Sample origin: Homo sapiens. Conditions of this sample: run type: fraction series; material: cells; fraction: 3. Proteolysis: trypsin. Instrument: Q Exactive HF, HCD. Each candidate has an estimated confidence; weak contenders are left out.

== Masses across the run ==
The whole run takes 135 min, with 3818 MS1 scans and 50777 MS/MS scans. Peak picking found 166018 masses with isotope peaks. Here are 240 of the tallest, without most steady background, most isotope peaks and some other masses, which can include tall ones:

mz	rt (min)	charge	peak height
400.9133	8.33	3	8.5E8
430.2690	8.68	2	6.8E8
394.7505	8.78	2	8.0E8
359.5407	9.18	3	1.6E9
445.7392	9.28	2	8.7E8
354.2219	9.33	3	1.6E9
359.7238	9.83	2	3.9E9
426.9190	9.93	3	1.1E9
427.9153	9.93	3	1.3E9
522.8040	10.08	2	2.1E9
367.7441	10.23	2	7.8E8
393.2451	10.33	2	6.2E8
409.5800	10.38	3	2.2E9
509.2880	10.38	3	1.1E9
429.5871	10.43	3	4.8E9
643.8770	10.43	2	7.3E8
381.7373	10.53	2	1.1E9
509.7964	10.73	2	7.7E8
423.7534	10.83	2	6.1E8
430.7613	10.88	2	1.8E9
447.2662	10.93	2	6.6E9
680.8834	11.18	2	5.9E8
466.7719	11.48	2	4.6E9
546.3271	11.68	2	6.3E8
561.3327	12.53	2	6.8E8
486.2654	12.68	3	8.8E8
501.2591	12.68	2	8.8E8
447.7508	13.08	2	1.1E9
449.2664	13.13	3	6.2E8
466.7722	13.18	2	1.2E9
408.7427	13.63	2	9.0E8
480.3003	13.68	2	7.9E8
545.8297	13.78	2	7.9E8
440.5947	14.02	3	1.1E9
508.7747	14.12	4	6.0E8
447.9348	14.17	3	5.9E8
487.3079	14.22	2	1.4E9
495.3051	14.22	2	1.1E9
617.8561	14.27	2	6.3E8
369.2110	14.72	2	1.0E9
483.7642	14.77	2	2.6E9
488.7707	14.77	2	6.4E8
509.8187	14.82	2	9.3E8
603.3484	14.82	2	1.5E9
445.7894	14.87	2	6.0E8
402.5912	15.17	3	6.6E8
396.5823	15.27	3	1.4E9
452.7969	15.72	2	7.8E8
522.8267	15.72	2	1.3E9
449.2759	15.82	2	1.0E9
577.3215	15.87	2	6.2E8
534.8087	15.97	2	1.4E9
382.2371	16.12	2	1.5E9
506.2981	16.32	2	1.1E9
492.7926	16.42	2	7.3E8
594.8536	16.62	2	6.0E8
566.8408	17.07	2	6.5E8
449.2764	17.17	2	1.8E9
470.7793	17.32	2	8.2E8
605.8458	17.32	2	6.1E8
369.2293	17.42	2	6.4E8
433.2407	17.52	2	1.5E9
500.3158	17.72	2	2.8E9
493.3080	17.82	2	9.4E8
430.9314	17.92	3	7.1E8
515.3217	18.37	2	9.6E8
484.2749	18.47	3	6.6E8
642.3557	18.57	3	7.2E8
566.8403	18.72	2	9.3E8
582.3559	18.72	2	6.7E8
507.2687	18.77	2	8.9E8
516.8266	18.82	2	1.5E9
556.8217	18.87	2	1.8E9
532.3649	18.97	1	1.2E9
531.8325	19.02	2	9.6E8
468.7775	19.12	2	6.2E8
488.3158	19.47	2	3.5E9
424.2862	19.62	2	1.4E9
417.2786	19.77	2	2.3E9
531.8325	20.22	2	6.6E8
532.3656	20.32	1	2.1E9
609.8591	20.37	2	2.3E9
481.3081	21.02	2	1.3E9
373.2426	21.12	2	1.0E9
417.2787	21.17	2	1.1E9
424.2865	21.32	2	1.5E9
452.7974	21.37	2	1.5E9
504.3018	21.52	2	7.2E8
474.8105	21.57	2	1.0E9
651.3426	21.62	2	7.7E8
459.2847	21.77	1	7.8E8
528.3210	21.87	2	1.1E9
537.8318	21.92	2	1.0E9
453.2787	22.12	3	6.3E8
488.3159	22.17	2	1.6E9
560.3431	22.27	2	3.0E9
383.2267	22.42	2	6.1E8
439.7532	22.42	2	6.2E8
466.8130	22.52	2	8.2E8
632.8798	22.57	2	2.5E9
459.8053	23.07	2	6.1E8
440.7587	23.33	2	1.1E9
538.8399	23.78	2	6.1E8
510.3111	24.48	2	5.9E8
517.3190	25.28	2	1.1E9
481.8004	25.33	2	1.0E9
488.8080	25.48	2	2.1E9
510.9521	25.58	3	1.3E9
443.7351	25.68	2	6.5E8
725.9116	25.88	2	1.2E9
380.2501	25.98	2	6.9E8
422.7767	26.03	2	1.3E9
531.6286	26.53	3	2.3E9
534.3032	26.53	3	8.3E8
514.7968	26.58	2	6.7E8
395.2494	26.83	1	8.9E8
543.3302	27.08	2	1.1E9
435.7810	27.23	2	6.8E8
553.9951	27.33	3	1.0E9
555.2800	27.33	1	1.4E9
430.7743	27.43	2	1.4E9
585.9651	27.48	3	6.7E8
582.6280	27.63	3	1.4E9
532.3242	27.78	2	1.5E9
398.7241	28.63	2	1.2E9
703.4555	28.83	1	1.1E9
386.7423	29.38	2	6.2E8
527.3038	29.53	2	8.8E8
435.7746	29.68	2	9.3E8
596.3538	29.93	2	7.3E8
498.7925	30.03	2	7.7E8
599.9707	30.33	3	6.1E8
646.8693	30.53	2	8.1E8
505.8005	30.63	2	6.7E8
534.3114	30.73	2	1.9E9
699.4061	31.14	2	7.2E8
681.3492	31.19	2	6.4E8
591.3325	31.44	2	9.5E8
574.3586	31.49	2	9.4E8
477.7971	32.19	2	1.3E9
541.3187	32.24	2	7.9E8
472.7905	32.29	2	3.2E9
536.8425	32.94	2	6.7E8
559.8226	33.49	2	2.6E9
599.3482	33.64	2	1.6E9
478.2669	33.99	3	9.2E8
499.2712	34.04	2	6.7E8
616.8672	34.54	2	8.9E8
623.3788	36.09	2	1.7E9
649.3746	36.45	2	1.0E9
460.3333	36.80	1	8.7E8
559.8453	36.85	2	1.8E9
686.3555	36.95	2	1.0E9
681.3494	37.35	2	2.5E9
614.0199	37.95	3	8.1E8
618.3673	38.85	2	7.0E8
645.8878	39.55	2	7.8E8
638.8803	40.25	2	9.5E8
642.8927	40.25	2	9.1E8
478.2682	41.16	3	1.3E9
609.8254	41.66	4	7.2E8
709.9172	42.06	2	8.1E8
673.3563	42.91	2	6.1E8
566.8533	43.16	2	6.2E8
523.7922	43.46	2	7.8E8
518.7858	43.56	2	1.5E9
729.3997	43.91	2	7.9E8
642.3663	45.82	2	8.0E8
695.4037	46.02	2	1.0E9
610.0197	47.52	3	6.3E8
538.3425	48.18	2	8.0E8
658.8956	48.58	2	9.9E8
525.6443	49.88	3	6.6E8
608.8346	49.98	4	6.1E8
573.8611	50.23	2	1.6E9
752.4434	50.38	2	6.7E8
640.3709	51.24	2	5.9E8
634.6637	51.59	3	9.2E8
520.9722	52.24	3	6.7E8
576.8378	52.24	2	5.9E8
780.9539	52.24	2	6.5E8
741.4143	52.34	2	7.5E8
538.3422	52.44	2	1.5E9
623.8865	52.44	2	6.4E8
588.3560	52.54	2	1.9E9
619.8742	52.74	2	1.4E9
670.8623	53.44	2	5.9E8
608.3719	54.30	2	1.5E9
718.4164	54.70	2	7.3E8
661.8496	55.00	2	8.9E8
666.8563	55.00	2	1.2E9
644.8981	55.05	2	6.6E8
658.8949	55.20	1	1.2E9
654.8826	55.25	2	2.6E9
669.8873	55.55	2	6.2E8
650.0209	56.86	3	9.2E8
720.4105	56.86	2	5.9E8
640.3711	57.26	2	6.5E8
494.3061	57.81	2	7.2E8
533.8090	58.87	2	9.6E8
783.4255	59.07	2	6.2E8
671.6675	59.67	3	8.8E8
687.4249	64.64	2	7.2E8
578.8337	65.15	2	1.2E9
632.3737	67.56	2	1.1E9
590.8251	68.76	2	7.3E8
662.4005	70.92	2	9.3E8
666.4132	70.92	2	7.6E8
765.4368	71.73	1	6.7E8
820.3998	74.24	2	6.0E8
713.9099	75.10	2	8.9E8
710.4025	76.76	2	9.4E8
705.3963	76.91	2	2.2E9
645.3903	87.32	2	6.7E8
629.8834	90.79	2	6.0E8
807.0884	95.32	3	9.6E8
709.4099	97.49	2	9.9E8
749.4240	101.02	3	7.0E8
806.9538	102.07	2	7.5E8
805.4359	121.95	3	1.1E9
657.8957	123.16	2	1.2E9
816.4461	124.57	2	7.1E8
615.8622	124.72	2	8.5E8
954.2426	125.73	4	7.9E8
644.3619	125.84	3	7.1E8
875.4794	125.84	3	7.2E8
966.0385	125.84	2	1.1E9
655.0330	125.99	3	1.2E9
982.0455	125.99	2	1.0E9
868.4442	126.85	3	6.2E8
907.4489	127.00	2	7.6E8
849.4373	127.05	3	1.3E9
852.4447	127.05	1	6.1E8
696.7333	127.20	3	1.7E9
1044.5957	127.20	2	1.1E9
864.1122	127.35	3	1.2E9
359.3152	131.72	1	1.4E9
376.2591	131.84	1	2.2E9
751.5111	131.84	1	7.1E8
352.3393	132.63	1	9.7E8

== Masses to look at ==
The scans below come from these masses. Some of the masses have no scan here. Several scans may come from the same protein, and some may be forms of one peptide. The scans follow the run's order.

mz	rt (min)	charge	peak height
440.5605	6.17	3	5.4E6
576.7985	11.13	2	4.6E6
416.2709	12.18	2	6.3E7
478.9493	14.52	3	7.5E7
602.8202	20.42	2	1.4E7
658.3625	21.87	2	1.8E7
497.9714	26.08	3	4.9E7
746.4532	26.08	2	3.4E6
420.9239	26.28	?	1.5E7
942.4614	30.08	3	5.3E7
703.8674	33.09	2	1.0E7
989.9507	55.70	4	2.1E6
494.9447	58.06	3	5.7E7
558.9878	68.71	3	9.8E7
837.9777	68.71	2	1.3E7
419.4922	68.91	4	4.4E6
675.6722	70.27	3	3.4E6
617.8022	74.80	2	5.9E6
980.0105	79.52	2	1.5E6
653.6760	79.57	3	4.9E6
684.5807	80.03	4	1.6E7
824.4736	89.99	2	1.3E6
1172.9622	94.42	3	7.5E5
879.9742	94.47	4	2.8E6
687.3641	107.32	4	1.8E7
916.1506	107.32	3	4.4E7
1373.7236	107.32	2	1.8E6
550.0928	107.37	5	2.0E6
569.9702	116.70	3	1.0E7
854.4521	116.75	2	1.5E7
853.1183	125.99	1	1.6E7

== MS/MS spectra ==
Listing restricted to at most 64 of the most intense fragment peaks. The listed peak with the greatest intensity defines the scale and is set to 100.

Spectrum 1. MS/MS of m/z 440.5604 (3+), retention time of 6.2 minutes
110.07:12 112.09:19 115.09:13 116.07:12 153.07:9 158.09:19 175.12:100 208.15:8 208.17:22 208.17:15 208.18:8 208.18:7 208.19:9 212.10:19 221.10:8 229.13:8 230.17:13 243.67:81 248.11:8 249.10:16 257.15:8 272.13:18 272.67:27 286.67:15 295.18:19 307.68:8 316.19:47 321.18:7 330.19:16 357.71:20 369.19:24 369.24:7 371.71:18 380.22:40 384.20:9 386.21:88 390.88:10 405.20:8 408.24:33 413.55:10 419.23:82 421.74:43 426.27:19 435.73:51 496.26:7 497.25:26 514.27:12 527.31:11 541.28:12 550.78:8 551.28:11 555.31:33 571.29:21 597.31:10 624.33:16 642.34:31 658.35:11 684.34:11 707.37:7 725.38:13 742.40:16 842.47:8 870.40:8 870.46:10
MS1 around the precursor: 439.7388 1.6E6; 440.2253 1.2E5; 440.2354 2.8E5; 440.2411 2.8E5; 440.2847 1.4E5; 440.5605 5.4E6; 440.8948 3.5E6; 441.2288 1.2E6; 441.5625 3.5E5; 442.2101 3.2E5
Sequence: (tmt)-RGESM(ox)QPNR (confidence 99%)
From: Eukaryotic translation initiation factor 3 subunit G (EIF3G, O75821)
Ions assigned: 112.09 (R-NH3 immonium), 158.09 (y1-NH3), 175.12 (y1), 230.17 (whole tag), 272.13 (y2-NH3), 286.67 (b3^2), 321.18 (b4-H2O^2), 330.19 (b4^2), 369.19 (y3-NH3), 386.21 (y3), 419.23 (precursor-CH4SO^3), 426.27 (b2-NH3), 496.26 (y4-H2O), 497.25 (y4-NH3), 514.27 (y4), 555.31 (b3-NH3), 597.31 (y5-CH4SO), 642.34 (b4-NH3), 684.34 (y6-CH4SO), 742.40 (b5-CH4SO), 870.40 (y8-CH4SO), 870.46 (b6-CH4SO)

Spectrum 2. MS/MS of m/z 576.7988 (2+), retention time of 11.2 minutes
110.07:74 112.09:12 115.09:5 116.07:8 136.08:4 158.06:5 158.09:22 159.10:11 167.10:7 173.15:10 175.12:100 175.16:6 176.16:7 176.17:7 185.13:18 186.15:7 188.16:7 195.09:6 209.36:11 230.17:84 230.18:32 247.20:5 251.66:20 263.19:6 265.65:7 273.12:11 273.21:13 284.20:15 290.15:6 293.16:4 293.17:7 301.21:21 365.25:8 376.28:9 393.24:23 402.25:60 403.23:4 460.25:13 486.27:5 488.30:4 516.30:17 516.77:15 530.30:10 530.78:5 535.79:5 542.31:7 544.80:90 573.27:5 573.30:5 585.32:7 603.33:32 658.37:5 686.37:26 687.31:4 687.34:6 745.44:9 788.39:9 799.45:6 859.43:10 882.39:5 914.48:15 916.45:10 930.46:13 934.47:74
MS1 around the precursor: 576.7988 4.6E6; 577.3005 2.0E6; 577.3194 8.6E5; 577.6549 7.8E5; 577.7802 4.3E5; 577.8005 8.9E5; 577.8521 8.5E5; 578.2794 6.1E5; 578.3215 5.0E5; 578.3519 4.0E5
Sequence: (tmt)-ATNSM(ox)IDR (confidence 99%)
From: Neural cell adhesion molecule L1 (L1CAM, P32004)
Ions assigned: 112.09 (R-NH3 immonium), 158.09 (y1-NH3), 175.12 (y1), 230.17 (whole tag), 273.12 (y2-NH3), 273.21 (a1), 290.15 (y2), 301.21 (b1), 402.25 (b2), 403.23 (y3), 486.27 (y4-CH4SO), 488.30 (a3), 516.30 (b3), 544.80 (precursor-CH4SO^2), 573.30 (y5-CH4SO), 585.32 (b4-H2O), 603.33 (b4), 686.37 (b5-CH4SO), 687.34 (y6-CH4SO), 788.39 (y7-CH4SO), 799.45 (b6-CH4SO), 914.48 (b7-CH4SO)

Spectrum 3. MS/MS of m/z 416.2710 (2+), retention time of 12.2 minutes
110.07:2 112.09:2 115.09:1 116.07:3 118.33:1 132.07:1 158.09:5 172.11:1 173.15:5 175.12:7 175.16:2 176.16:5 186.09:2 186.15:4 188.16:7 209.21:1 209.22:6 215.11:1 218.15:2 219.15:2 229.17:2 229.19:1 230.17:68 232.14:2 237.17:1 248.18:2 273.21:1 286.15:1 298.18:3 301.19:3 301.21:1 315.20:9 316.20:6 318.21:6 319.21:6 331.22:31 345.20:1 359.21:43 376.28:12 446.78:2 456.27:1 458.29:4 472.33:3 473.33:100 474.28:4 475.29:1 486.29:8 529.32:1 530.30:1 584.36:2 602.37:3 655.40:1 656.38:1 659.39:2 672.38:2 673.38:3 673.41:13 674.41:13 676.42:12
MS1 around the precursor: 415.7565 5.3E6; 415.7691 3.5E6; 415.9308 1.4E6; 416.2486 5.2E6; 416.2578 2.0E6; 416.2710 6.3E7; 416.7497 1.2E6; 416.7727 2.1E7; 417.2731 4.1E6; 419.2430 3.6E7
Sequence: no peptide assigned

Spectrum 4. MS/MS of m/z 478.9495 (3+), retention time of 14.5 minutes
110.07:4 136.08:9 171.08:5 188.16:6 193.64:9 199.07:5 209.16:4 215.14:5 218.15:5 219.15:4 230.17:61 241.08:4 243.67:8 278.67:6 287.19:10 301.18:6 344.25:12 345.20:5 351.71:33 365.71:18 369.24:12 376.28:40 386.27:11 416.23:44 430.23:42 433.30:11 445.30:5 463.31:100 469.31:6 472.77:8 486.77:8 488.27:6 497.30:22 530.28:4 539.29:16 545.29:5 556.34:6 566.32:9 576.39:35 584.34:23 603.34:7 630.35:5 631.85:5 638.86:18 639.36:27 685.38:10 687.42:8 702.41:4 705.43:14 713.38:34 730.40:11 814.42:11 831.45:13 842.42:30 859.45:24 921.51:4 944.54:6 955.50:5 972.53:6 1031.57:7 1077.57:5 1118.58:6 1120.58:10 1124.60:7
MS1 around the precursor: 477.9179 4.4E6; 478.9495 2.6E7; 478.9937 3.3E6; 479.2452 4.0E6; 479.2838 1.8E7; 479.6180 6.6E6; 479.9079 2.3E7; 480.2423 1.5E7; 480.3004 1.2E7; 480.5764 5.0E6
Sequence: (tmt)-RQSEELSK(tmt) (confidence 99%)
From: Protein POF1B (POF1B, Q8WVV4)
Ions assigned: 193.64 (b1^2), 230.17 (whole tag), 301.18 (b3^2), 365.71 (b4^2), 376.28 (y1), 386.27 (b1), 430.23 (b5^2), 445.30 (y2-H2O), 463.31 (y2), 486.77 (b6^2), 497.30 (b2-NH3), 530.28 (b7^2), 576.39 (y3), 584.34 (b3-NH3), 687.42 (y4-H2O), 702.41 (a4), 705.43 (y4), 713.38 (b4-NH3), 730.40 (b4), 831.45 (a5), 842.42 (b5-NH3), 859.45 (b5), 921.51 (y6), 944.54 (a6), 955.50 (b6-NH3), 972.53 (b6)

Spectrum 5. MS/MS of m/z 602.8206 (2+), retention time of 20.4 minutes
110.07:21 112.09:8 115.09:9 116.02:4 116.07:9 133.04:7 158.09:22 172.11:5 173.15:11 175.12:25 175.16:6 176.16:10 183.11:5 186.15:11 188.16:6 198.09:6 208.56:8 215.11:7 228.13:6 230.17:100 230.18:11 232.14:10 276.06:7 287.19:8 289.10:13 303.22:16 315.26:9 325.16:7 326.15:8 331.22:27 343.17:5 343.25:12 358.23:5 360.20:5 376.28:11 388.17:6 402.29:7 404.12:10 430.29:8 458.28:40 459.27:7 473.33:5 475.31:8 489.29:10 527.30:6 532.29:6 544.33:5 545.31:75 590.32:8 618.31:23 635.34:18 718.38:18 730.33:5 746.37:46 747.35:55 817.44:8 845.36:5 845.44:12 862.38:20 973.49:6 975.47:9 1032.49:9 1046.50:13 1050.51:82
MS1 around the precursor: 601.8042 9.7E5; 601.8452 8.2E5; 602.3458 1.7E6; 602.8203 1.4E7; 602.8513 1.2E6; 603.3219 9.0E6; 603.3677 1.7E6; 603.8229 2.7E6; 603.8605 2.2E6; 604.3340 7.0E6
Sequence: (tmt)-LDC(cam)QVQGR (confidence 99%)
From: Neural cell adhesion molecule L1 (L1CAM, P32004)
Ions assigned: 112.09 (R-NH3 immonium), 133.04 (C(cam) immonium), 158.09 (y1-NH3), 175.12 (y1), 215.11 (y2-NH3), 230.17 (whole tag), 232.14 (y2), 315.26 (a1), 343.17 (y3-NH3), 343.25 (b1), 360.20 (y3), 388.17 (internal C(cam)QV), 404.12 (internal DC(cam)Q), 430.29 (a2), 458.28 (b2), 459.27 (y4), 590.32 (a3), 618.31 (b3), 718.38 (a4), 730.33 (y6-NH3), 746.37 (b4), 747.35 (y6), 817.44 (a5), 845.36 (y7-NH3), 845.44 (b5), 862.38 (y7), 973.49 (b6)

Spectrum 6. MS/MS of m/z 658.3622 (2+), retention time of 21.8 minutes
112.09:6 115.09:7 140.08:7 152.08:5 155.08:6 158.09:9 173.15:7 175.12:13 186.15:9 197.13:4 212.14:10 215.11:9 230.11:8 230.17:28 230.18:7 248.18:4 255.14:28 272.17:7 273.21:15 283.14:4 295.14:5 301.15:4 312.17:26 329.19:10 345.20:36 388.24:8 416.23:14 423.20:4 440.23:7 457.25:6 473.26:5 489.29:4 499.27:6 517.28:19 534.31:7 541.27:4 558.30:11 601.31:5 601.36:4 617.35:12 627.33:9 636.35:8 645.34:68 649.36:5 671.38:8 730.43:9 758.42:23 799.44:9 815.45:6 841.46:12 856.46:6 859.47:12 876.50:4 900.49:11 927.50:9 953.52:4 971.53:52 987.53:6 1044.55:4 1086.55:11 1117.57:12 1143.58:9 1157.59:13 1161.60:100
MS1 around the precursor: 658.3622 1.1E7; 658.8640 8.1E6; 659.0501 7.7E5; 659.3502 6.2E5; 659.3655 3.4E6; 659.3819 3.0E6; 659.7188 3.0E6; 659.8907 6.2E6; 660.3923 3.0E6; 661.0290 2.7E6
Sequence: (tmt)-DATQITQGPR (confidence 99%)
From: Neural cell adhesion molecule L1 (L1CAM, P32004)
Ions assigned: 112.09 (R-NH3 immonium), 155.08 (internal GP), 158.09 (y1-NH3), 175.12 (y1), 230.11 (internal TQ), 230.17 (whole tag), 255.14 (y2-NH3), 272.17 (y2), 283.14 (internal QGP), 301.15 (internal ATQ), 312.17 (y3-NH3), 329.19 (y3), 345.20 (b1), 388.24 (a2), 416.23 (b2), 440.23 (y4-NH3), 457.25 (y4), 489.29 (a3), 499.27 (b3-H2O), 517.28 (b3), 541.27 (y5-NH3), 558.30 (y5), 617.35 (a4), 627.33 (b4-H2O), 645.34 (b4), 649.36 (precursor-H2O^2), 671.38 (y6), 730.43 (a5), 758.42 (b5), 799.44 (y7), 841.46 (b6-H2O), 859.47 (b6), 900.49 (y8), 953.52 (y9-H2O), 971.53 (y9), 987.53 (b7), 1044.55 (b8)

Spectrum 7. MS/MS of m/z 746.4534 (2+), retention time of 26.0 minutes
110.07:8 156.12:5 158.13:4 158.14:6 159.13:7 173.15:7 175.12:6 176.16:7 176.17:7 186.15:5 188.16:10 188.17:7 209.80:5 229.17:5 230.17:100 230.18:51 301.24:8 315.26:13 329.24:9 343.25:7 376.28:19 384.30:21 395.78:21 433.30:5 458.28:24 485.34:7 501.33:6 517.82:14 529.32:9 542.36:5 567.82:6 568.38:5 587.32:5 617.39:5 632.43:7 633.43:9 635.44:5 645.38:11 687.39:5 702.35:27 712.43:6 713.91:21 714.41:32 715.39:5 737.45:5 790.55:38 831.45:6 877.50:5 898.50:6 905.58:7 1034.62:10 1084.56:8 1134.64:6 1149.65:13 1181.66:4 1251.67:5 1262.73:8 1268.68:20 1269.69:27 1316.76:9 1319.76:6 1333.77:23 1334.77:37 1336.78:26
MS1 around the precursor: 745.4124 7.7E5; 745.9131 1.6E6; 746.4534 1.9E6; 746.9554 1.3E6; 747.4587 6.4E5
Sequence: (tmt)-IDEDGK(tmt)K(tmt) (confidence 95%)
From: Eukaryotic translation initiation factor 3 subunit G (EIF3G, O75821) (or a close relative)
Ions assigned: 230.17 (whole tag), 315.26 (a1), 343.25 (b1), 376.28 (y1), 458.28 (b2), 517.82 (y5^2), 587.32 (b3), 702.35 (b4), 737.45 (precursor-H2O^2), 790.55 (y3), 905.58 (y4), 1034.62 (y5), 1149.65 (y6)

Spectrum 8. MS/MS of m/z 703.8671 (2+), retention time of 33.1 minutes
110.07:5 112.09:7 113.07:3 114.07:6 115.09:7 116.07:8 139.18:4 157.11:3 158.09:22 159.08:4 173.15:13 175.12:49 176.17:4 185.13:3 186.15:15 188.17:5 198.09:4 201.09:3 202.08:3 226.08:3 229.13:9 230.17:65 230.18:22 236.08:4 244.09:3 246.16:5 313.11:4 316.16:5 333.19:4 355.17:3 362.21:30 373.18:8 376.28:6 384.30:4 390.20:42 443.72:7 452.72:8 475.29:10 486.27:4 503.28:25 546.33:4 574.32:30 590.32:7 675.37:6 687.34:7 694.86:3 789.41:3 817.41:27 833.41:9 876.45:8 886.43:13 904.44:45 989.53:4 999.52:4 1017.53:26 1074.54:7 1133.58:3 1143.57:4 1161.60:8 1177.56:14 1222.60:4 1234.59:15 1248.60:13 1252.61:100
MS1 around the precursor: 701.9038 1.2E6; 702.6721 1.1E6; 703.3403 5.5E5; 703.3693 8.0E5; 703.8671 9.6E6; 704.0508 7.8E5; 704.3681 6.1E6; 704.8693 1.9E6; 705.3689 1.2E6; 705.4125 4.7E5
Sequence: (tmt)-C(cam)LAENSLGSAR (confidence 99%)
From: Neural cell adhesion molecule L1 (L1CAM, P32004)
Ions assigned: 112.09 (R-NH3 immonium), 157.11 (y1-H2O), 158.09 (y1-NH3), 159.08 (internal SA), 175.12 (y1), 185.13 (internal LA), 201.09 (internal AE), 202.08 (internal NS), 226.08 (internal EN-H2O), 229.13 (y2-NH3), 230.17 (whole tag), 244.09 (internal EN), 246.16 (y2), 316.16 (y3-NH3), 333.19 (y3), 362.21 (a1), 373.18 (y4-NH3), 390.20 (b1), 443.72 (y9-H2O^2), 452.72 (y9^2), 475.29 (a2), 486.27 (y5-NH3), 503.28 (b2), 546.33 (a3), 574.32 (b3), 590.32 (y6), 687.34 (y7-NH3), 694.86 (precursor-H2O^2), 789.41 (a5), 817.41 (b5), 833.41 (y8), 876.45 (a6), 886.43 (b6-H2O), 904.44 (b6), 989.53 (a7), 999.52 (b7-H2O), 1017.53 (b7), 1074.54 (b8), 1143.57 (b9-H2O)

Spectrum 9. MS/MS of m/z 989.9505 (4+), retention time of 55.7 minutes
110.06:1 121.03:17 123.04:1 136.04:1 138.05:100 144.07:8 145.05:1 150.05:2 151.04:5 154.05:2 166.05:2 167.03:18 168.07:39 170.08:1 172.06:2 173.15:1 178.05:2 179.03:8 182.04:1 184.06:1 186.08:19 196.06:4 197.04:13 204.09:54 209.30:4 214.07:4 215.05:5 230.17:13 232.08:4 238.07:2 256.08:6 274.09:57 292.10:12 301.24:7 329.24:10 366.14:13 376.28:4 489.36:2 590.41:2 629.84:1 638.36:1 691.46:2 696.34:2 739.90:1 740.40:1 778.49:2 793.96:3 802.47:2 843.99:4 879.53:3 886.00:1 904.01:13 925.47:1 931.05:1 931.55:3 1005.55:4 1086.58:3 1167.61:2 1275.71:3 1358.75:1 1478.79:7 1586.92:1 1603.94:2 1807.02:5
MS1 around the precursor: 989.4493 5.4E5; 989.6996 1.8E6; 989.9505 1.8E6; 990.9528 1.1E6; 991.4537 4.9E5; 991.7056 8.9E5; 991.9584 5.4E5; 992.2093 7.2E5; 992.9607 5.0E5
Sequence: (tmt)-VPGNQTSTTLK(tmt) with an N-glycan of about 2353 Da, composition not settled (confidence 90%)
From: Neural cell adhesion molecule L1 (L1CAM, P32004)
Ions assigned: 138.05 (HexNAc fragment), 144.07 (HexNAc fragment), 168.07 (HexNAc-2H2O), 186.08 (HexNAc-H2O), 204.09 (HexNAc), 230.17 (whole tag), 301.24 (a1), 329.24 (b1), 366.14 (HexHexNAc), 376.28 (y1), 489.36 (y2), 590.41 (y3), 629.84 (y10-NH3^2), 638.36 (y10^2), 691.46 (y4), 778.49 (y5), 802.47 (Y0^2), 879.53 (y6), 904.01 (Y1^2), 1005.55 (Y2^2), 1086.58 (Y3^2), 1167.61 (Y4^2), 1275.71 (y10), 1603.94 (Y0), 1807.02 (Y1)

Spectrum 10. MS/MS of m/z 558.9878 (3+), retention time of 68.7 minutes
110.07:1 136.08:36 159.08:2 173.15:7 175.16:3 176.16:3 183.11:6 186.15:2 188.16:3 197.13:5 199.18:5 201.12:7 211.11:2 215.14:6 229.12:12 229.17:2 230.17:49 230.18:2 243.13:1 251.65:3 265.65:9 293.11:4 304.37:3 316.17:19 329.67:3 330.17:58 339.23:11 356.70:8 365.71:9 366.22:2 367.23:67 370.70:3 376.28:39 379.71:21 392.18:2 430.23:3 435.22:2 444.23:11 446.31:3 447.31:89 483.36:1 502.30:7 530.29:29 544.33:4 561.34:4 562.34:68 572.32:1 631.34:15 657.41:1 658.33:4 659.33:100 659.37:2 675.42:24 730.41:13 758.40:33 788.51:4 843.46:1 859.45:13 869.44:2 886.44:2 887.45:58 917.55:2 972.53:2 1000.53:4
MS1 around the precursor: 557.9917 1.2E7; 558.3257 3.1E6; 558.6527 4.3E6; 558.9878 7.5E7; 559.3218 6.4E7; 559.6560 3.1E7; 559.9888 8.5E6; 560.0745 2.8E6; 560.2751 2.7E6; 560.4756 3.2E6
Sequence: (tmt)-HYEVEILDAK(tmt) (confidence 99%)
From: Very-long-chain enoyl-CoA reductase (TECR, Q9NZ01)
Ions assigned: 110.07 (H immonium), 136.08 (Y immonium), 201.12 (internal EV-CO), 211.11 (internal EV-H2O), 215.14 (internal EI-CO), 229.12 (internal EV), 230.17 (whole tag), 243.13 (internal EI), 265.65 (b2^2), 293.11 (internal YE), 330.17 (b3^2), 339.23 (a1), 367.23 (b1), 370.70 (b4-H2O^2), 376.28 (y1), 379.71 (b4^2), 392.18 (internal YEV), 435.22 (b5-H2O^2), 444.23 (b5^2), 447.31 (y2), 502.30 (a2), 530.29 (b2), 544.33 (y3-H2O), 562.34 (y3), 631.34 (a3), 657.41 (y4-H2O), 659.33 (b3), 675.42 (y4), 730.41 (a4), 758.40 (b4), 788.51 (y5), 859.45 (a5), 869.44 (b5-H2O), 887.45 (b5), 917.55 (y6), 972.53 (a6), 1000.53 (b6)

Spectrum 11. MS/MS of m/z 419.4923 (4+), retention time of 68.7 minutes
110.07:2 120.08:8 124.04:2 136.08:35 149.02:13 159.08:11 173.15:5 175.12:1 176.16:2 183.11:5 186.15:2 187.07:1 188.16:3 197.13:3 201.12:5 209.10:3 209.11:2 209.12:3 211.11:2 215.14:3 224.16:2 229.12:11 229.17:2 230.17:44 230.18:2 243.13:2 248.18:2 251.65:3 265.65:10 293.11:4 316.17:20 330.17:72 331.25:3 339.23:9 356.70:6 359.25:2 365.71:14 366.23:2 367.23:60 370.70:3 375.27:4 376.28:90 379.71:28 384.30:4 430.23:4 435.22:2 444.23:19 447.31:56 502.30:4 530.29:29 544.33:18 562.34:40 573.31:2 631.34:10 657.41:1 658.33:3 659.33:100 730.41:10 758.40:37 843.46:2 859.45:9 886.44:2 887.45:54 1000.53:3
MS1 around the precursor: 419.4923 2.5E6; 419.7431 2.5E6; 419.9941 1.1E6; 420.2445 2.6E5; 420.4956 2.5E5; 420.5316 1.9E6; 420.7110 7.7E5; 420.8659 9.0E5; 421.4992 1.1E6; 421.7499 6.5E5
The same neutral mass as scan 10, at another charge and at about the same time. The peaks in common include that scan's b4, b4^2, b5, b5^2, b6, y1, y2 and y3.
Sequence: (tmt)-HYEVEILDAK(tmt) (confidence 99%)
From: Very-long-chain enoyl-CoA reductase (TECR, Q9NZ01)
Ions assigned: 110.07 (H immonium), 136.08 (Y immonium), 159.08 (internal DA-CO), 187.07 (internal DA), 201.12 (internal EV-CO), 211.11 (internal EV-H2O), 215.14 (internal EI-CO), 224.16 (y2^2), 229.12 (internal EV), 230.17 (whole tag), 243.13 (internal EI), 265.65 (b2^2), 293.11 (internal YE), 330.17 (b3^2), 339.23 (a1), 359.25 (y1-NH3), 367.23 (b1), 370.70 (b4-H2O^2), 376.28 (y1), 379.71 (b4^2), 435.22 (b5-H2O^2), 444.23 (b5^2), 447.31 (y2), 502.30 (a2), 530.29 (b2), 544.33 (y3-H2O), 562.34 (y3), 631.34 (a3), 657.41 (y4-H2O), 659.33 (b3), 730.41 (a4), 758.40 (b4), 859.45 (a5), 887.45 (b5), 1000.53 (b6)

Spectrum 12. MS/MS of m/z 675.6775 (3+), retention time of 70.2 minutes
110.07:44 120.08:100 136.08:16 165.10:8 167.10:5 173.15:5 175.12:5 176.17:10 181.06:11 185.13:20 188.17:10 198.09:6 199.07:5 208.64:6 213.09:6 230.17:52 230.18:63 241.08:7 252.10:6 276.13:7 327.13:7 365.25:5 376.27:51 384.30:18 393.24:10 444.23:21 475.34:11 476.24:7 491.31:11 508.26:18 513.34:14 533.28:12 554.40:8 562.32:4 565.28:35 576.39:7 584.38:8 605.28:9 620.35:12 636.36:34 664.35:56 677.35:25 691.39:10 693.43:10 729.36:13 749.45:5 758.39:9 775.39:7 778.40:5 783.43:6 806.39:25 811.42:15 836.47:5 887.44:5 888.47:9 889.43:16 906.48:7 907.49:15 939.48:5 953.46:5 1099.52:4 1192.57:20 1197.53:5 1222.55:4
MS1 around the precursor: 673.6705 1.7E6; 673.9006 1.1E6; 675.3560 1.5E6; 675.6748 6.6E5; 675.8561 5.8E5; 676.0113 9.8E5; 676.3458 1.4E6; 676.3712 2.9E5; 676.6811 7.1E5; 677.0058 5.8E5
Sequence: (tmt)-MDEIGNHYTEMVK(tmt) (confidence 99%)
From: Protein POF1B (POF1B, Q8WVV4)
Ions assigned: 110.07 (H immonium), 136.08 (Y immonium), 230.17 (whole tag), 376.27 (y1), 475.34 (y2), 476.24 (b2), 605.28 (b3), 775.39 (b5), 836.47 (y5), 889.43 (b6)

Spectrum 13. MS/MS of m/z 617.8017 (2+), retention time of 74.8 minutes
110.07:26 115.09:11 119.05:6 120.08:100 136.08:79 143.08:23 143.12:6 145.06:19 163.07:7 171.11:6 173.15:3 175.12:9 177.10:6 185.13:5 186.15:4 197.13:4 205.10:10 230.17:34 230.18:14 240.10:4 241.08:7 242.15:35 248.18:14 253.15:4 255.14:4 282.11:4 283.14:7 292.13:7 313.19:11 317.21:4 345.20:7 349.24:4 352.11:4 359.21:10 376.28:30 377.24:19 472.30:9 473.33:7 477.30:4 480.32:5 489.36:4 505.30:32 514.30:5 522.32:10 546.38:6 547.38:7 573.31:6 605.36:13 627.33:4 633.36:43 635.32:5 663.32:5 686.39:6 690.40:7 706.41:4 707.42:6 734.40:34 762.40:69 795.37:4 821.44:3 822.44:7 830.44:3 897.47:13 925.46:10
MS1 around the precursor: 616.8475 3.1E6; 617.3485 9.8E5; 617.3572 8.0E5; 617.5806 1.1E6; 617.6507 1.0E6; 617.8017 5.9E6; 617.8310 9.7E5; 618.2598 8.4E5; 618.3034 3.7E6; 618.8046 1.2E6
Sequence: (tmt)-FQQEYFGS (confidence 95%)
From: Active regulator of SIRT1 (RPS19BP1, Q86WX3)
Ions assigned: 120.08 (F immonium), 136.08 (Y immonium), 145.06 (y2-H2O), 163.07 (y2), 177.10 (internal FG-CO), 205.10 (internal FG), 230.17 (whole tag), 292.13 (y3-H2O), 349.24 (a1), 377.24 (b1), 477.30 (a2), 505.30 (b2), 605.36 (a3), 633.36 (b3), 734.40 (a4), 762.40 (b4), 897.47 (a5), 925.46 (b5)

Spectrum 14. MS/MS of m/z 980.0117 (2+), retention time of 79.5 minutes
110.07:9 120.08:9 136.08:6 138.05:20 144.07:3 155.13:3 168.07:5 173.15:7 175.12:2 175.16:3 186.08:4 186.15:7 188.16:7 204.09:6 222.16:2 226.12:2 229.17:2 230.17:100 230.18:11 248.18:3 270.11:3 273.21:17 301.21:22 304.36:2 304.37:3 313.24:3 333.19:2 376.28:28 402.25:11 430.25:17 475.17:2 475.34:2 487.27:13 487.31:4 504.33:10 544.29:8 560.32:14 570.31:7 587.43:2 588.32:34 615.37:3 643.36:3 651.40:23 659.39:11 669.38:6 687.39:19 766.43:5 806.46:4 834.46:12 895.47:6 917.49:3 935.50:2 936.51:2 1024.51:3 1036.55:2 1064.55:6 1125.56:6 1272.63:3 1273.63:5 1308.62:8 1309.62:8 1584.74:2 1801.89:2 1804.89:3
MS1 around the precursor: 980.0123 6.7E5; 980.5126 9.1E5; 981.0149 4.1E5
Sequence: (tmt)-AEGTVFTEEDFQK(tmt) (confidence 99%)
From: Active regulator of SIRT1 (RPS19BP1, Q86WX3)
Ions assigned: 120.08 (F immonium), 230.17 (whole tag), 273.21 (a1), 301.21 (b1), 376.28 (y1), 402.25 (a2), 430.25 (b2), 475.17 (internal TEED), 487.27 (b3), 487.31 (y2-NH3), 504.33 (y2), 560.32 (a4), 570.31 (b4-H2O), 588.32 (b4), 651.40 (y3), 659.39 (a5), 669.38 (b5-H2O), 687.39 (b5), 766.43 (y4), 806.46 (a6), 834.46 (b6), 895.47 (y5), 917.49 (b7-H2O), 935.50 (b7), 936.51 (b7 isotope), 1024.51 (y6), 1036.55 (a8), 1064.55 (b8), 1125.56 (y7), 1272.63 (y8), 1273.63 (y8 isotope), 1308.62 (b10), 1309.62 (b10 isotope)

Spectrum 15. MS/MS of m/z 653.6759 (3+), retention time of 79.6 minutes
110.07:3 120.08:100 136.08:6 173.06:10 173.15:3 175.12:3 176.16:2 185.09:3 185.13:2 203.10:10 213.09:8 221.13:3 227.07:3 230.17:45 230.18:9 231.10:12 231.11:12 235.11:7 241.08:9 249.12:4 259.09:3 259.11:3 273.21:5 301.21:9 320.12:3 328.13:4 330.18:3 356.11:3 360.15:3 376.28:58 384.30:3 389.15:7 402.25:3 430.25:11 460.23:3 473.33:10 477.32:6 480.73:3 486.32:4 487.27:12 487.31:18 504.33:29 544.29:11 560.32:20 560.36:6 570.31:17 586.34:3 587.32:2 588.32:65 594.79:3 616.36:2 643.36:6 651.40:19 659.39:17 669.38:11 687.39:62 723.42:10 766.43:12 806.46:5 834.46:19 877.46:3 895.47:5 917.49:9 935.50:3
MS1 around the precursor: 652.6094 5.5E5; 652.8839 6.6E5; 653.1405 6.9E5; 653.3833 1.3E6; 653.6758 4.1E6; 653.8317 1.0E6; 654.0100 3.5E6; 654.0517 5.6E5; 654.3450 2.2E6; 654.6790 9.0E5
The same neutral mass as scan 14, at another charge and at about the same time. Shared peaks include scan 14's b5, b6, b7, y1, y2, y3, y4 and y5.
Sequence: (tmt)-AEGTVFTEEDFQK(tmt) (confidence 99%)
From: Active regulator of SIRT1 (RPS19BP1, Q86WX3)
Ions assigned: 120.08 (F immonium), 203.10 (internal TE-CO), 213.09 (internal TE-H2O), 221.13 (internal FT-CO), 230.17 (whole tag), 231.10 (internal TE), 231.11 (internal FT-H2O), 241.08 (internal EE-H2O), 249.12 (internal FT), 259.09 (internal EE), 273.21 (a1), 301.21 (b1), 376.28 (y1), 402.25 (a2), 430.25 (b2), 486.32 (y2-H2O), 487.27 (b3), 487.31 (y2-NH3), 504.33 (y2), 560.32 (a4), 570.31 (b4-H2O), 588.32 (b4), 651.40 (y3), 659.39 (a5), 669.38 (b5-H2O), 687.39 (b5), 766.43 (y4), 806.46 (a6), 834.46 (b6), 877.46 (y5-H2O), 895.47 (y5), 917.49 (b7-H2O), 935.50 (b7)

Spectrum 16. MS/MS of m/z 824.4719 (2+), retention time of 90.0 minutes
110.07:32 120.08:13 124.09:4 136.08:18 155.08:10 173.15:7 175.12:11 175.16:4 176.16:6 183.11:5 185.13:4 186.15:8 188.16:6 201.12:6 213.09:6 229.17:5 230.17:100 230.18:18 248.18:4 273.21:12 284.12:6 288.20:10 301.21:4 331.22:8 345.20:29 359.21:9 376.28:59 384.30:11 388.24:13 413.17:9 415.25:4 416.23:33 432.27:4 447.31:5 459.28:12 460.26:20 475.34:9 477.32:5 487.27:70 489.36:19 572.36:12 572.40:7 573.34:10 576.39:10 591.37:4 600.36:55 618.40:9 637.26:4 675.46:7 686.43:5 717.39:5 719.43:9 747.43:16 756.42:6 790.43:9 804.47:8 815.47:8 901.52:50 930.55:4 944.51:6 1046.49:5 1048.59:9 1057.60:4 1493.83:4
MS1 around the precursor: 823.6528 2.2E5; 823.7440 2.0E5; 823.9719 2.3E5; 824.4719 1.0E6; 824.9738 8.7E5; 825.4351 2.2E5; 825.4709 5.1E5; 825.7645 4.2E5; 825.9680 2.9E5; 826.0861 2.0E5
Sequence: (tmt)-DAALFPGEELK(tmt) (confidence 99%)
From: Krueppel-like factor 5 (KLF5, Q13887)
Ions assigned: 120.08 (F immonium), 155.08 (internal PG), 185.13 (internal AL), 230.17 (whole tag), 284.12 (internal PGE), 345.20 (b1), 376.28 (y1), 388.24 (a2), 413.17 (internal PGEE), 416.23 (b2), 459.28 (a3), 487.27 (b3), 489.36 (y2), 572.36 (a4), 600.36 (b4), 618.40 (y3), 719.43 (a5), 747.43 (b5), 804.47 (y5), 815.47 (precursor-H2O^2), 901.52 (y6), 1048.59 (y7)

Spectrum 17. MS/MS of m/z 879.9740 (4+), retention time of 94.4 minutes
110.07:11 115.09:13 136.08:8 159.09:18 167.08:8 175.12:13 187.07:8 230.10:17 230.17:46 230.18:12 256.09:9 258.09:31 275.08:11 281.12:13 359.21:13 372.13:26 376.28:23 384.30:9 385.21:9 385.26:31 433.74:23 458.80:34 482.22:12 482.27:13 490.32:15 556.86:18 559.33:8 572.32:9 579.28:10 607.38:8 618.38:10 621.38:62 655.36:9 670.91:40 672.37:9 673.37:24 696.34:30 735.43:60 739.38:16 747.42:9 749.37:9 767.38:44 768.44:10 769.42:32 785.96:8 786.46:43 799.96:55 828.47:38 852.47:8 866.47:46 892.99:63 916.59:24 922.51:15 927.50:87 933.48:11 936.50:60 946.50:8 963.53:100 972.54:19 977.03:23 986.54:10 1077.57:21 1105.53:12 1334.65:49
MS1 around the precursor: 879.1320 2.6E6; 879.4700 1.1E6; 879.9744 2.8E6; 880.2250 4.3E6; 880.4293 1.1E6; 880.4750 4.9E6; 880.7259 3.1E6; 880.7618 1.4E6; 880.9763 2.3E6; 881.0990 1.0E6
Sequence: (tmt)-ETVK(tmt)PVEVEEGESVVLPC(cam)NPPPSAEPLR (confidence 99%)
From: Neural cell adhesion molecule L1 (L1CAM, P32004)
Ions assigned: 175.12 (y1), 187.07 (internal EG), 230.10 (internal PC(cam)-CO), 230.17 (whole tag), 258.09 (internal PC(cam)), 275.08 (internal C(cam)N), 359.21 (b1), 372.13 (internal PC(cam)N), 385.21 (y7^2), 385.26 (y3), 433.74 (y8^2), 458.80 (b4^2), 482.22 (internal PPSAE), 482.27 (y9^2), 556.86 (b6^2), 559.33 (b3), 579.28 (internal PPPSAE), 621.38 (b7^2), 670.91 (b8^2), 672.37 (y6), 735.43 (b9^2), 769.42 (y7), 799.96 (b10^2), 828.47 (b11^2), 866.47 (y8), 892.99 (b12^2), 916.59 (b4), 927.50 (b13-H2O^2), 936.50 (b13^2), 946.50 (y9-NH3), 963.53 (y9), 977.03 (b14-H2O^2), 1077.57 (y10), 1334.65 (y12)
Apparently also in the isolation window: (tmt)-DNLTLWTSDMQGDGEEQNK(tmt) (3+), giving 376.28 (y1), 490.32 (y2), 572.32 (b3), 618.38 (y3), 673.37 (b4), 747.42 (y4), 786.46 (b5), 933.48 (y6), 972.54 (b6), 1105.53 (y8)

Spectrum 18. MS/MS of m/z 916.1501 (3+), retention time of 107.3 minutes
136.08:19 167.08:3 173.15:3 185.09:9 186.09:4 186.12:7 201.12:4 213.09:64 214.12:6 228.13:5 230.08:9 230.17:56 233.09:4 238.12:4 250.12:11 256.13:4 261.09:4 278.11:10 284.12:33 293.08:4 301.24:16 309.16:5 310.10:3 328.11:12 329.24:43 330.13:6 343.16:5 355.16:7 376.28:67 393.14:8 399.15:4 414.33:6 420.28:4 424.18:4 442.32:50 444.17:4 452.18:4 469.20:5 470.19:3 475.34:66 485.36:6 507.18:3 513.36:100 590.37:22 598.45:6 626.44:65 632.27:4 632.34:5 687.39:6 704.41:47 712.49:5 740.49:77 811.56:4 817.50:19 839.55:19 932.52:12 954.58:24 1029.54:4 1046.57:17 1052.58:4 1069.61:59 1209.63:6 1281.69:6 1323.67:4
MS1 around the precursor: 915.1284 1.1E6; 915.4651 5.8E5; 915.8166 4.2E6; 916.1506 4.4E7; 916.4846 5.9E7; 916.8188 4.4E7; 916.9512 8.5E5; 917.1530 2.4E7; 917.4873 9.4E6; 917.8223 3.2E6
Sequence: (tmt)-VIAINVDDPDAANYNDINDVK(tmt) (confidence 99%)
From: Inorganic pyrophosphatase (PPA1, Q15181)
Ions assigned: 136.08 (Y immonium), 185.09 (internal DP-CO), 186.09 (internal AN), 186.12 (internal NV-CO), 213.09 (internal DP), 214.12 (internal NV), 228.13 (internal IN), 230.08 (internal ND), 230.17 (whole tag), 250.12 (internal NY-CO), 278.11 (internal NY), 284.12 (internal PDA), 301.24 (a1), 328.11 (internal DDP), 329.24 (b1), 330.13 (internal VDD), 343.16 (internal NDI), 355.16 (internal PDAA), 376.28 (y1), 393.14 (internal YND), 399.15 (internal DPDA), 414.33 (a2), 442.32 (b2), 444.17 (internal NVDD), 469.20 (internal PDAAN), 475.34 (y2), 485.36 (a3), 507.18 (internal NYND), 513.36 (b3), 590.37 (y3), 598.45 (a4), 626.44 (b4), 632.27 (internal PDAANY), 687.39 (y4-NH3), 704.41 (y4), 712.49 (a5), 740.49 (b5), 811.56 (a6), 817.50 (y5), 839.55 (b6), 932.52 (y6), 954.58 (b7), 1029.54 (y7-NH3), 1046.57 (y7), 1052.58 (b8-NH3), 1069.61 (b8), 1209.63 (y8), 1281.69 (b10), 1323.67 (y9)

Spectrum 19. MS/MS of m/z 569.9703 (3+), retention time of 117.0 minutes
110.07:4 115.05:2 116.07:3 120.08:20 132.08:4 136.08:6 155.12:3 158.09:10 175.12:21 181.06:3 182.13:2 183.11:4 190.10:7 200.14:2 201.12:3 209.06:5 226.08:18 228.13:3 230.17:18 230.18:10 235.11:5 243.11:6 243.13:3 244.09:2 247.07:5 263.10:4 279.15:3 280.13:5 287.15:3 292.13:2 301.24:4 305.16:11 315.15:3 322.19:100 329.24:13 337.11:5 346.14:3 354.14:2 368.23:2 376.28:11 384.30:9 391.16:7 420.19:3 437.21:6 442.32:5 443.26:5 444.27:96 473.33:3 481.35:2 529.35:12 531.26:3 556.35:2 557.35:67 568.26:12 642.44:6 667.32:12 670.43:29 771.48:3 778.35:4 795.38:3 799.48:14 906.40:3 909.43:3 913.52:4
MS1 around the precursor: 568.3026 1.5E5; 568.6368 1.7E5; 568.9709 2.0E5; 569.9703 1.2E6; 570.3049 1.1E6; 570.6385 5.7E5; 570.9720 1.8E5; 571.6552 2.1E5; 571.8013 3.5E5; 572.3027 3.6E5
Sequence: (tmt)-VDIIENQVMDFR (confidence 99%)
From: Glutathione S-transferase Mu 3 (GSTM3, P21266)
Ions assigned: 120.08 (F immonium), 158.09 (y1-NH3), 175.12 (y1), 200.14 (internal QV-CO), 226.08 (internal EN-H2O), 228.13 (internal QV), 230.17 (whole tag), 235.11 (internal DF-CO), 243.11 (internal NQ), 243.13 (internal IE), 244.09 (internal EN), 247.07 (internal MD), 263.10 (internal DF), 301.24 (a1), 305.16 (y2-NH3), 322.19 (y2), 329.24 (b1), 346.14 (internal VMD), 420.19 (y3-NH3), 437.21 (y3), 444.27 (b2), 529.35 (a3), 557.35 (b3), 568.26 (y4), 642.44 (a4), 667.32 (y5), 670.43 (b4), 771.48 (a5), 778.35 (y6-NH3), 795.38 (y6), 799.48 (b5), 909.43 (y7), 913.52 (b6)

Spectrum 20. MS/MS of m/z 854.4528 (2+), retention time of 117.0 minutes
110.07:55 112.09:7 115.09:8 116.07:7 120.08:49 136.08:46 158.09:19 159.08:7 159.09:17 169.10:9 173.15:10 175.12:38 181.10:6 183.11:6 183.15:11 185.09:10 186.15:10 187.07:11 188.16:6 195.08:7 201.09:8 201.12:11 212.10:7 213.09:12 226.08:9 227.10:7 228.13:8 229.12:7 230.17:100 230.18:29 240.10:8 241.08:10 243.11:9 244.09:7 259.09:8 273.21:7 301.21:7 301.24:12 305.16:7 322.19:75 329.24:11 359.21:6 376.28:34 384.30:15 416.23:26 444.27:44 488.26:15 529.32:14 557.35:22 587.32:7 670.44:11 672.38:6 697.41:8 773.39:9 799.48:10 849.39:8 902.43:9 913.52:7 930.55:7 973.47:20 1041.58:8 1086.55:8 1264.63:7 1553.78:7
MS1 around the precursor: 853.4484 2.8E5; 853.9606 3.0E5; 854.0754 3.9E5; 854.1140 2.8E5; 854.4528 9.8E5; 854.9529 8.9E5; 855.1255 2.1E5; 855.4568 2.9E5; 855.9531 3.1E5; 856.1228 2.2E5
Same neutral mass as scan 19, at another charge and at about the same time. Shared peaks include scan 19's b1, b2, b3, b4, b5, b6, y1 and y2.
Sequence: (tmt)-VDIIENQVMDFR (confidence 99%)
From: Glutathione S-transferase Mu 3 (GSTM3, P21266)
Ions assigned: 112.09 (R-NH3 immonium), 120.08 (F immonium), 158.09 (y1-NH3), 175.12 (y1), 230.17 (whole tag), 301.24 (a1), 305.16 (y2-NH3), 322.19 (y2), 329.24 (b1), 444.27 (b2), 557.35 (b3), 670.44 (b4), 799.48 (b5), 913.52 (b6), 1041.58 (b7), 1264.63 (y10)

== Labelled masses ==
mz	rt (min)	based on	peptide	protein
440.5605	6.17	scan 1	(tmt)-RGESM(ox)QPNR	EIF3G
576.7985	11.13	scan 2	(tmt)-ATNSM(ox)IDR	L1CAM
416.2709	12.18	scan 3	unassigned	-
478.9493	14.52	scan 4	(tmt)-RQSEELSK(tmt)	POF1B
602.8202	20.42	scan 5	(tmt)-LDC(cam)QVQGR	L1CAM
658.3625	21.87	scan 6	(tmt)-DATQITQGPR	L1CAM
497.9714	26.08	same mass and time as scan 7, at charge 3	(tmt)-IDEDGK(tmt)K(tmt)	EIF3G (or a close relative)
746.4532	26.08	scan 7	(tmt)-IDEDGK(tmt)K(tmt)	EIF3G (or a close relative)
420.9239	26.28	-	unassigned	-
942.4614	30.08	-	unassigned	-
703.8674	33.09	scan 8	(tmt)-C(cam)LAENSLGSAR	L1CAM
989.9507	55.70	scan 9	(tmt)-VPGNQTSTTLK(tmt) plus an N-glycan near 2353 Da; its composition is open	L1CAM
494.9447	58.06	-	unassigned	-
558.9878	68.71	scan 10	(tmt)-HYEVEILDAK(tmt)	TECR
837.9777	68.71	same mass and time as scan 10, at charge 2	(tmt)-HYEVEILDAK(tmt)	TECR
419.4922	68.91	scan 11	(tmt)-HYEVEILDAK(tmt)	TECR
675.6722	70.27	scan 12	(tmt)-MDEIGNHYTEMVK(tmt)	POF1B
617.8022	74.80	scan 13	(tmt)-FQQEYFGS	RPS19BP1
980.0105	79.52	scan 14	(tmt)-AEGTVFTEEDFQK(tmt)	RPS19BP1
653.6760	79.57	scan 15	(tmt)-AEGTVFTEEDFQK(tmt)	RPS19BP1
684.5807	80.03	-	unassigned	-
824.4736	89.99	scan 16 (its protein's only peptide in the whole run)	(tmt)-DAALFPGEELK(tmt)	KLF5 (rests on one peptide)
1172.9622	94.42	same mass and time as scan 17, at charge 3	(tmt)-ETVK(tmt)PVEVEEGESVVLPC(cam)NPPPSAEPLR	L1CAM
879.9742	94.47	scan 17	(tmt)-ETVK(tmt)PVEVEEGESVVLPC(cam)NPPPSAEPLR	L1CAM
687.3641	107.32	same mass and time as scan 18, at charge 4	(tmt)-VIAINVDDPDAANYNDINDVK(tmt)	PPA1
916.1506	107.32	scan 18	(tmt)-VIAINVDDPDAANYNDINDVK(tmt)	PPA1
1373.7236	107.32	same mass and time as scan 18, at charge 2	(tmt)-VIAINVDDPDAANYNDINDVK(tmt)	PPA1
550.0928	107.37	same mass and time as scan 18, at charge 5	(tmt)-VIAINVDDPDAANYNDINDVK(tmt)	PPA1
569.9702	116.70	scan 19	(tmt)-VDIIENQVMDFR	GSTM3
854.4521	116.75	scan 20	(tmt)-VDIIENQVMDFR	GSTM3
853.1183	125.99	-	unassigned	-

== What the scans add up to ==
- Scans 1 and 7: 2 peptides of Eukaryotic translation initiation factor 3 subunit G (EIF3G, O75821). These scans cover residues 72-78 and 225-233 of its 320 residues. 1 of the peptides could also come from a close relative.
- Scans 2, 5, 6, 8, 9 and 17: 6 peptides of Neural cell adhesion molecule L1 (L1CAM, P32004). These scans cover residues 141-168, 231-238, 312-322, 352-359, 516-525 and 668-678 of its 1257 residues.
- Scans 4 and 12: 2 peptides of Protein POF1B (POF1B, Q8WVV4). These scans cover residues 453-465 and 519-526 of its 589 residues.
- Scans 13, 14 and 15: 2 peptides of Active regulator of SIRT1 (RPS19BP1, Q86WX3). These scans cover residues 116-136 of its 136 residues.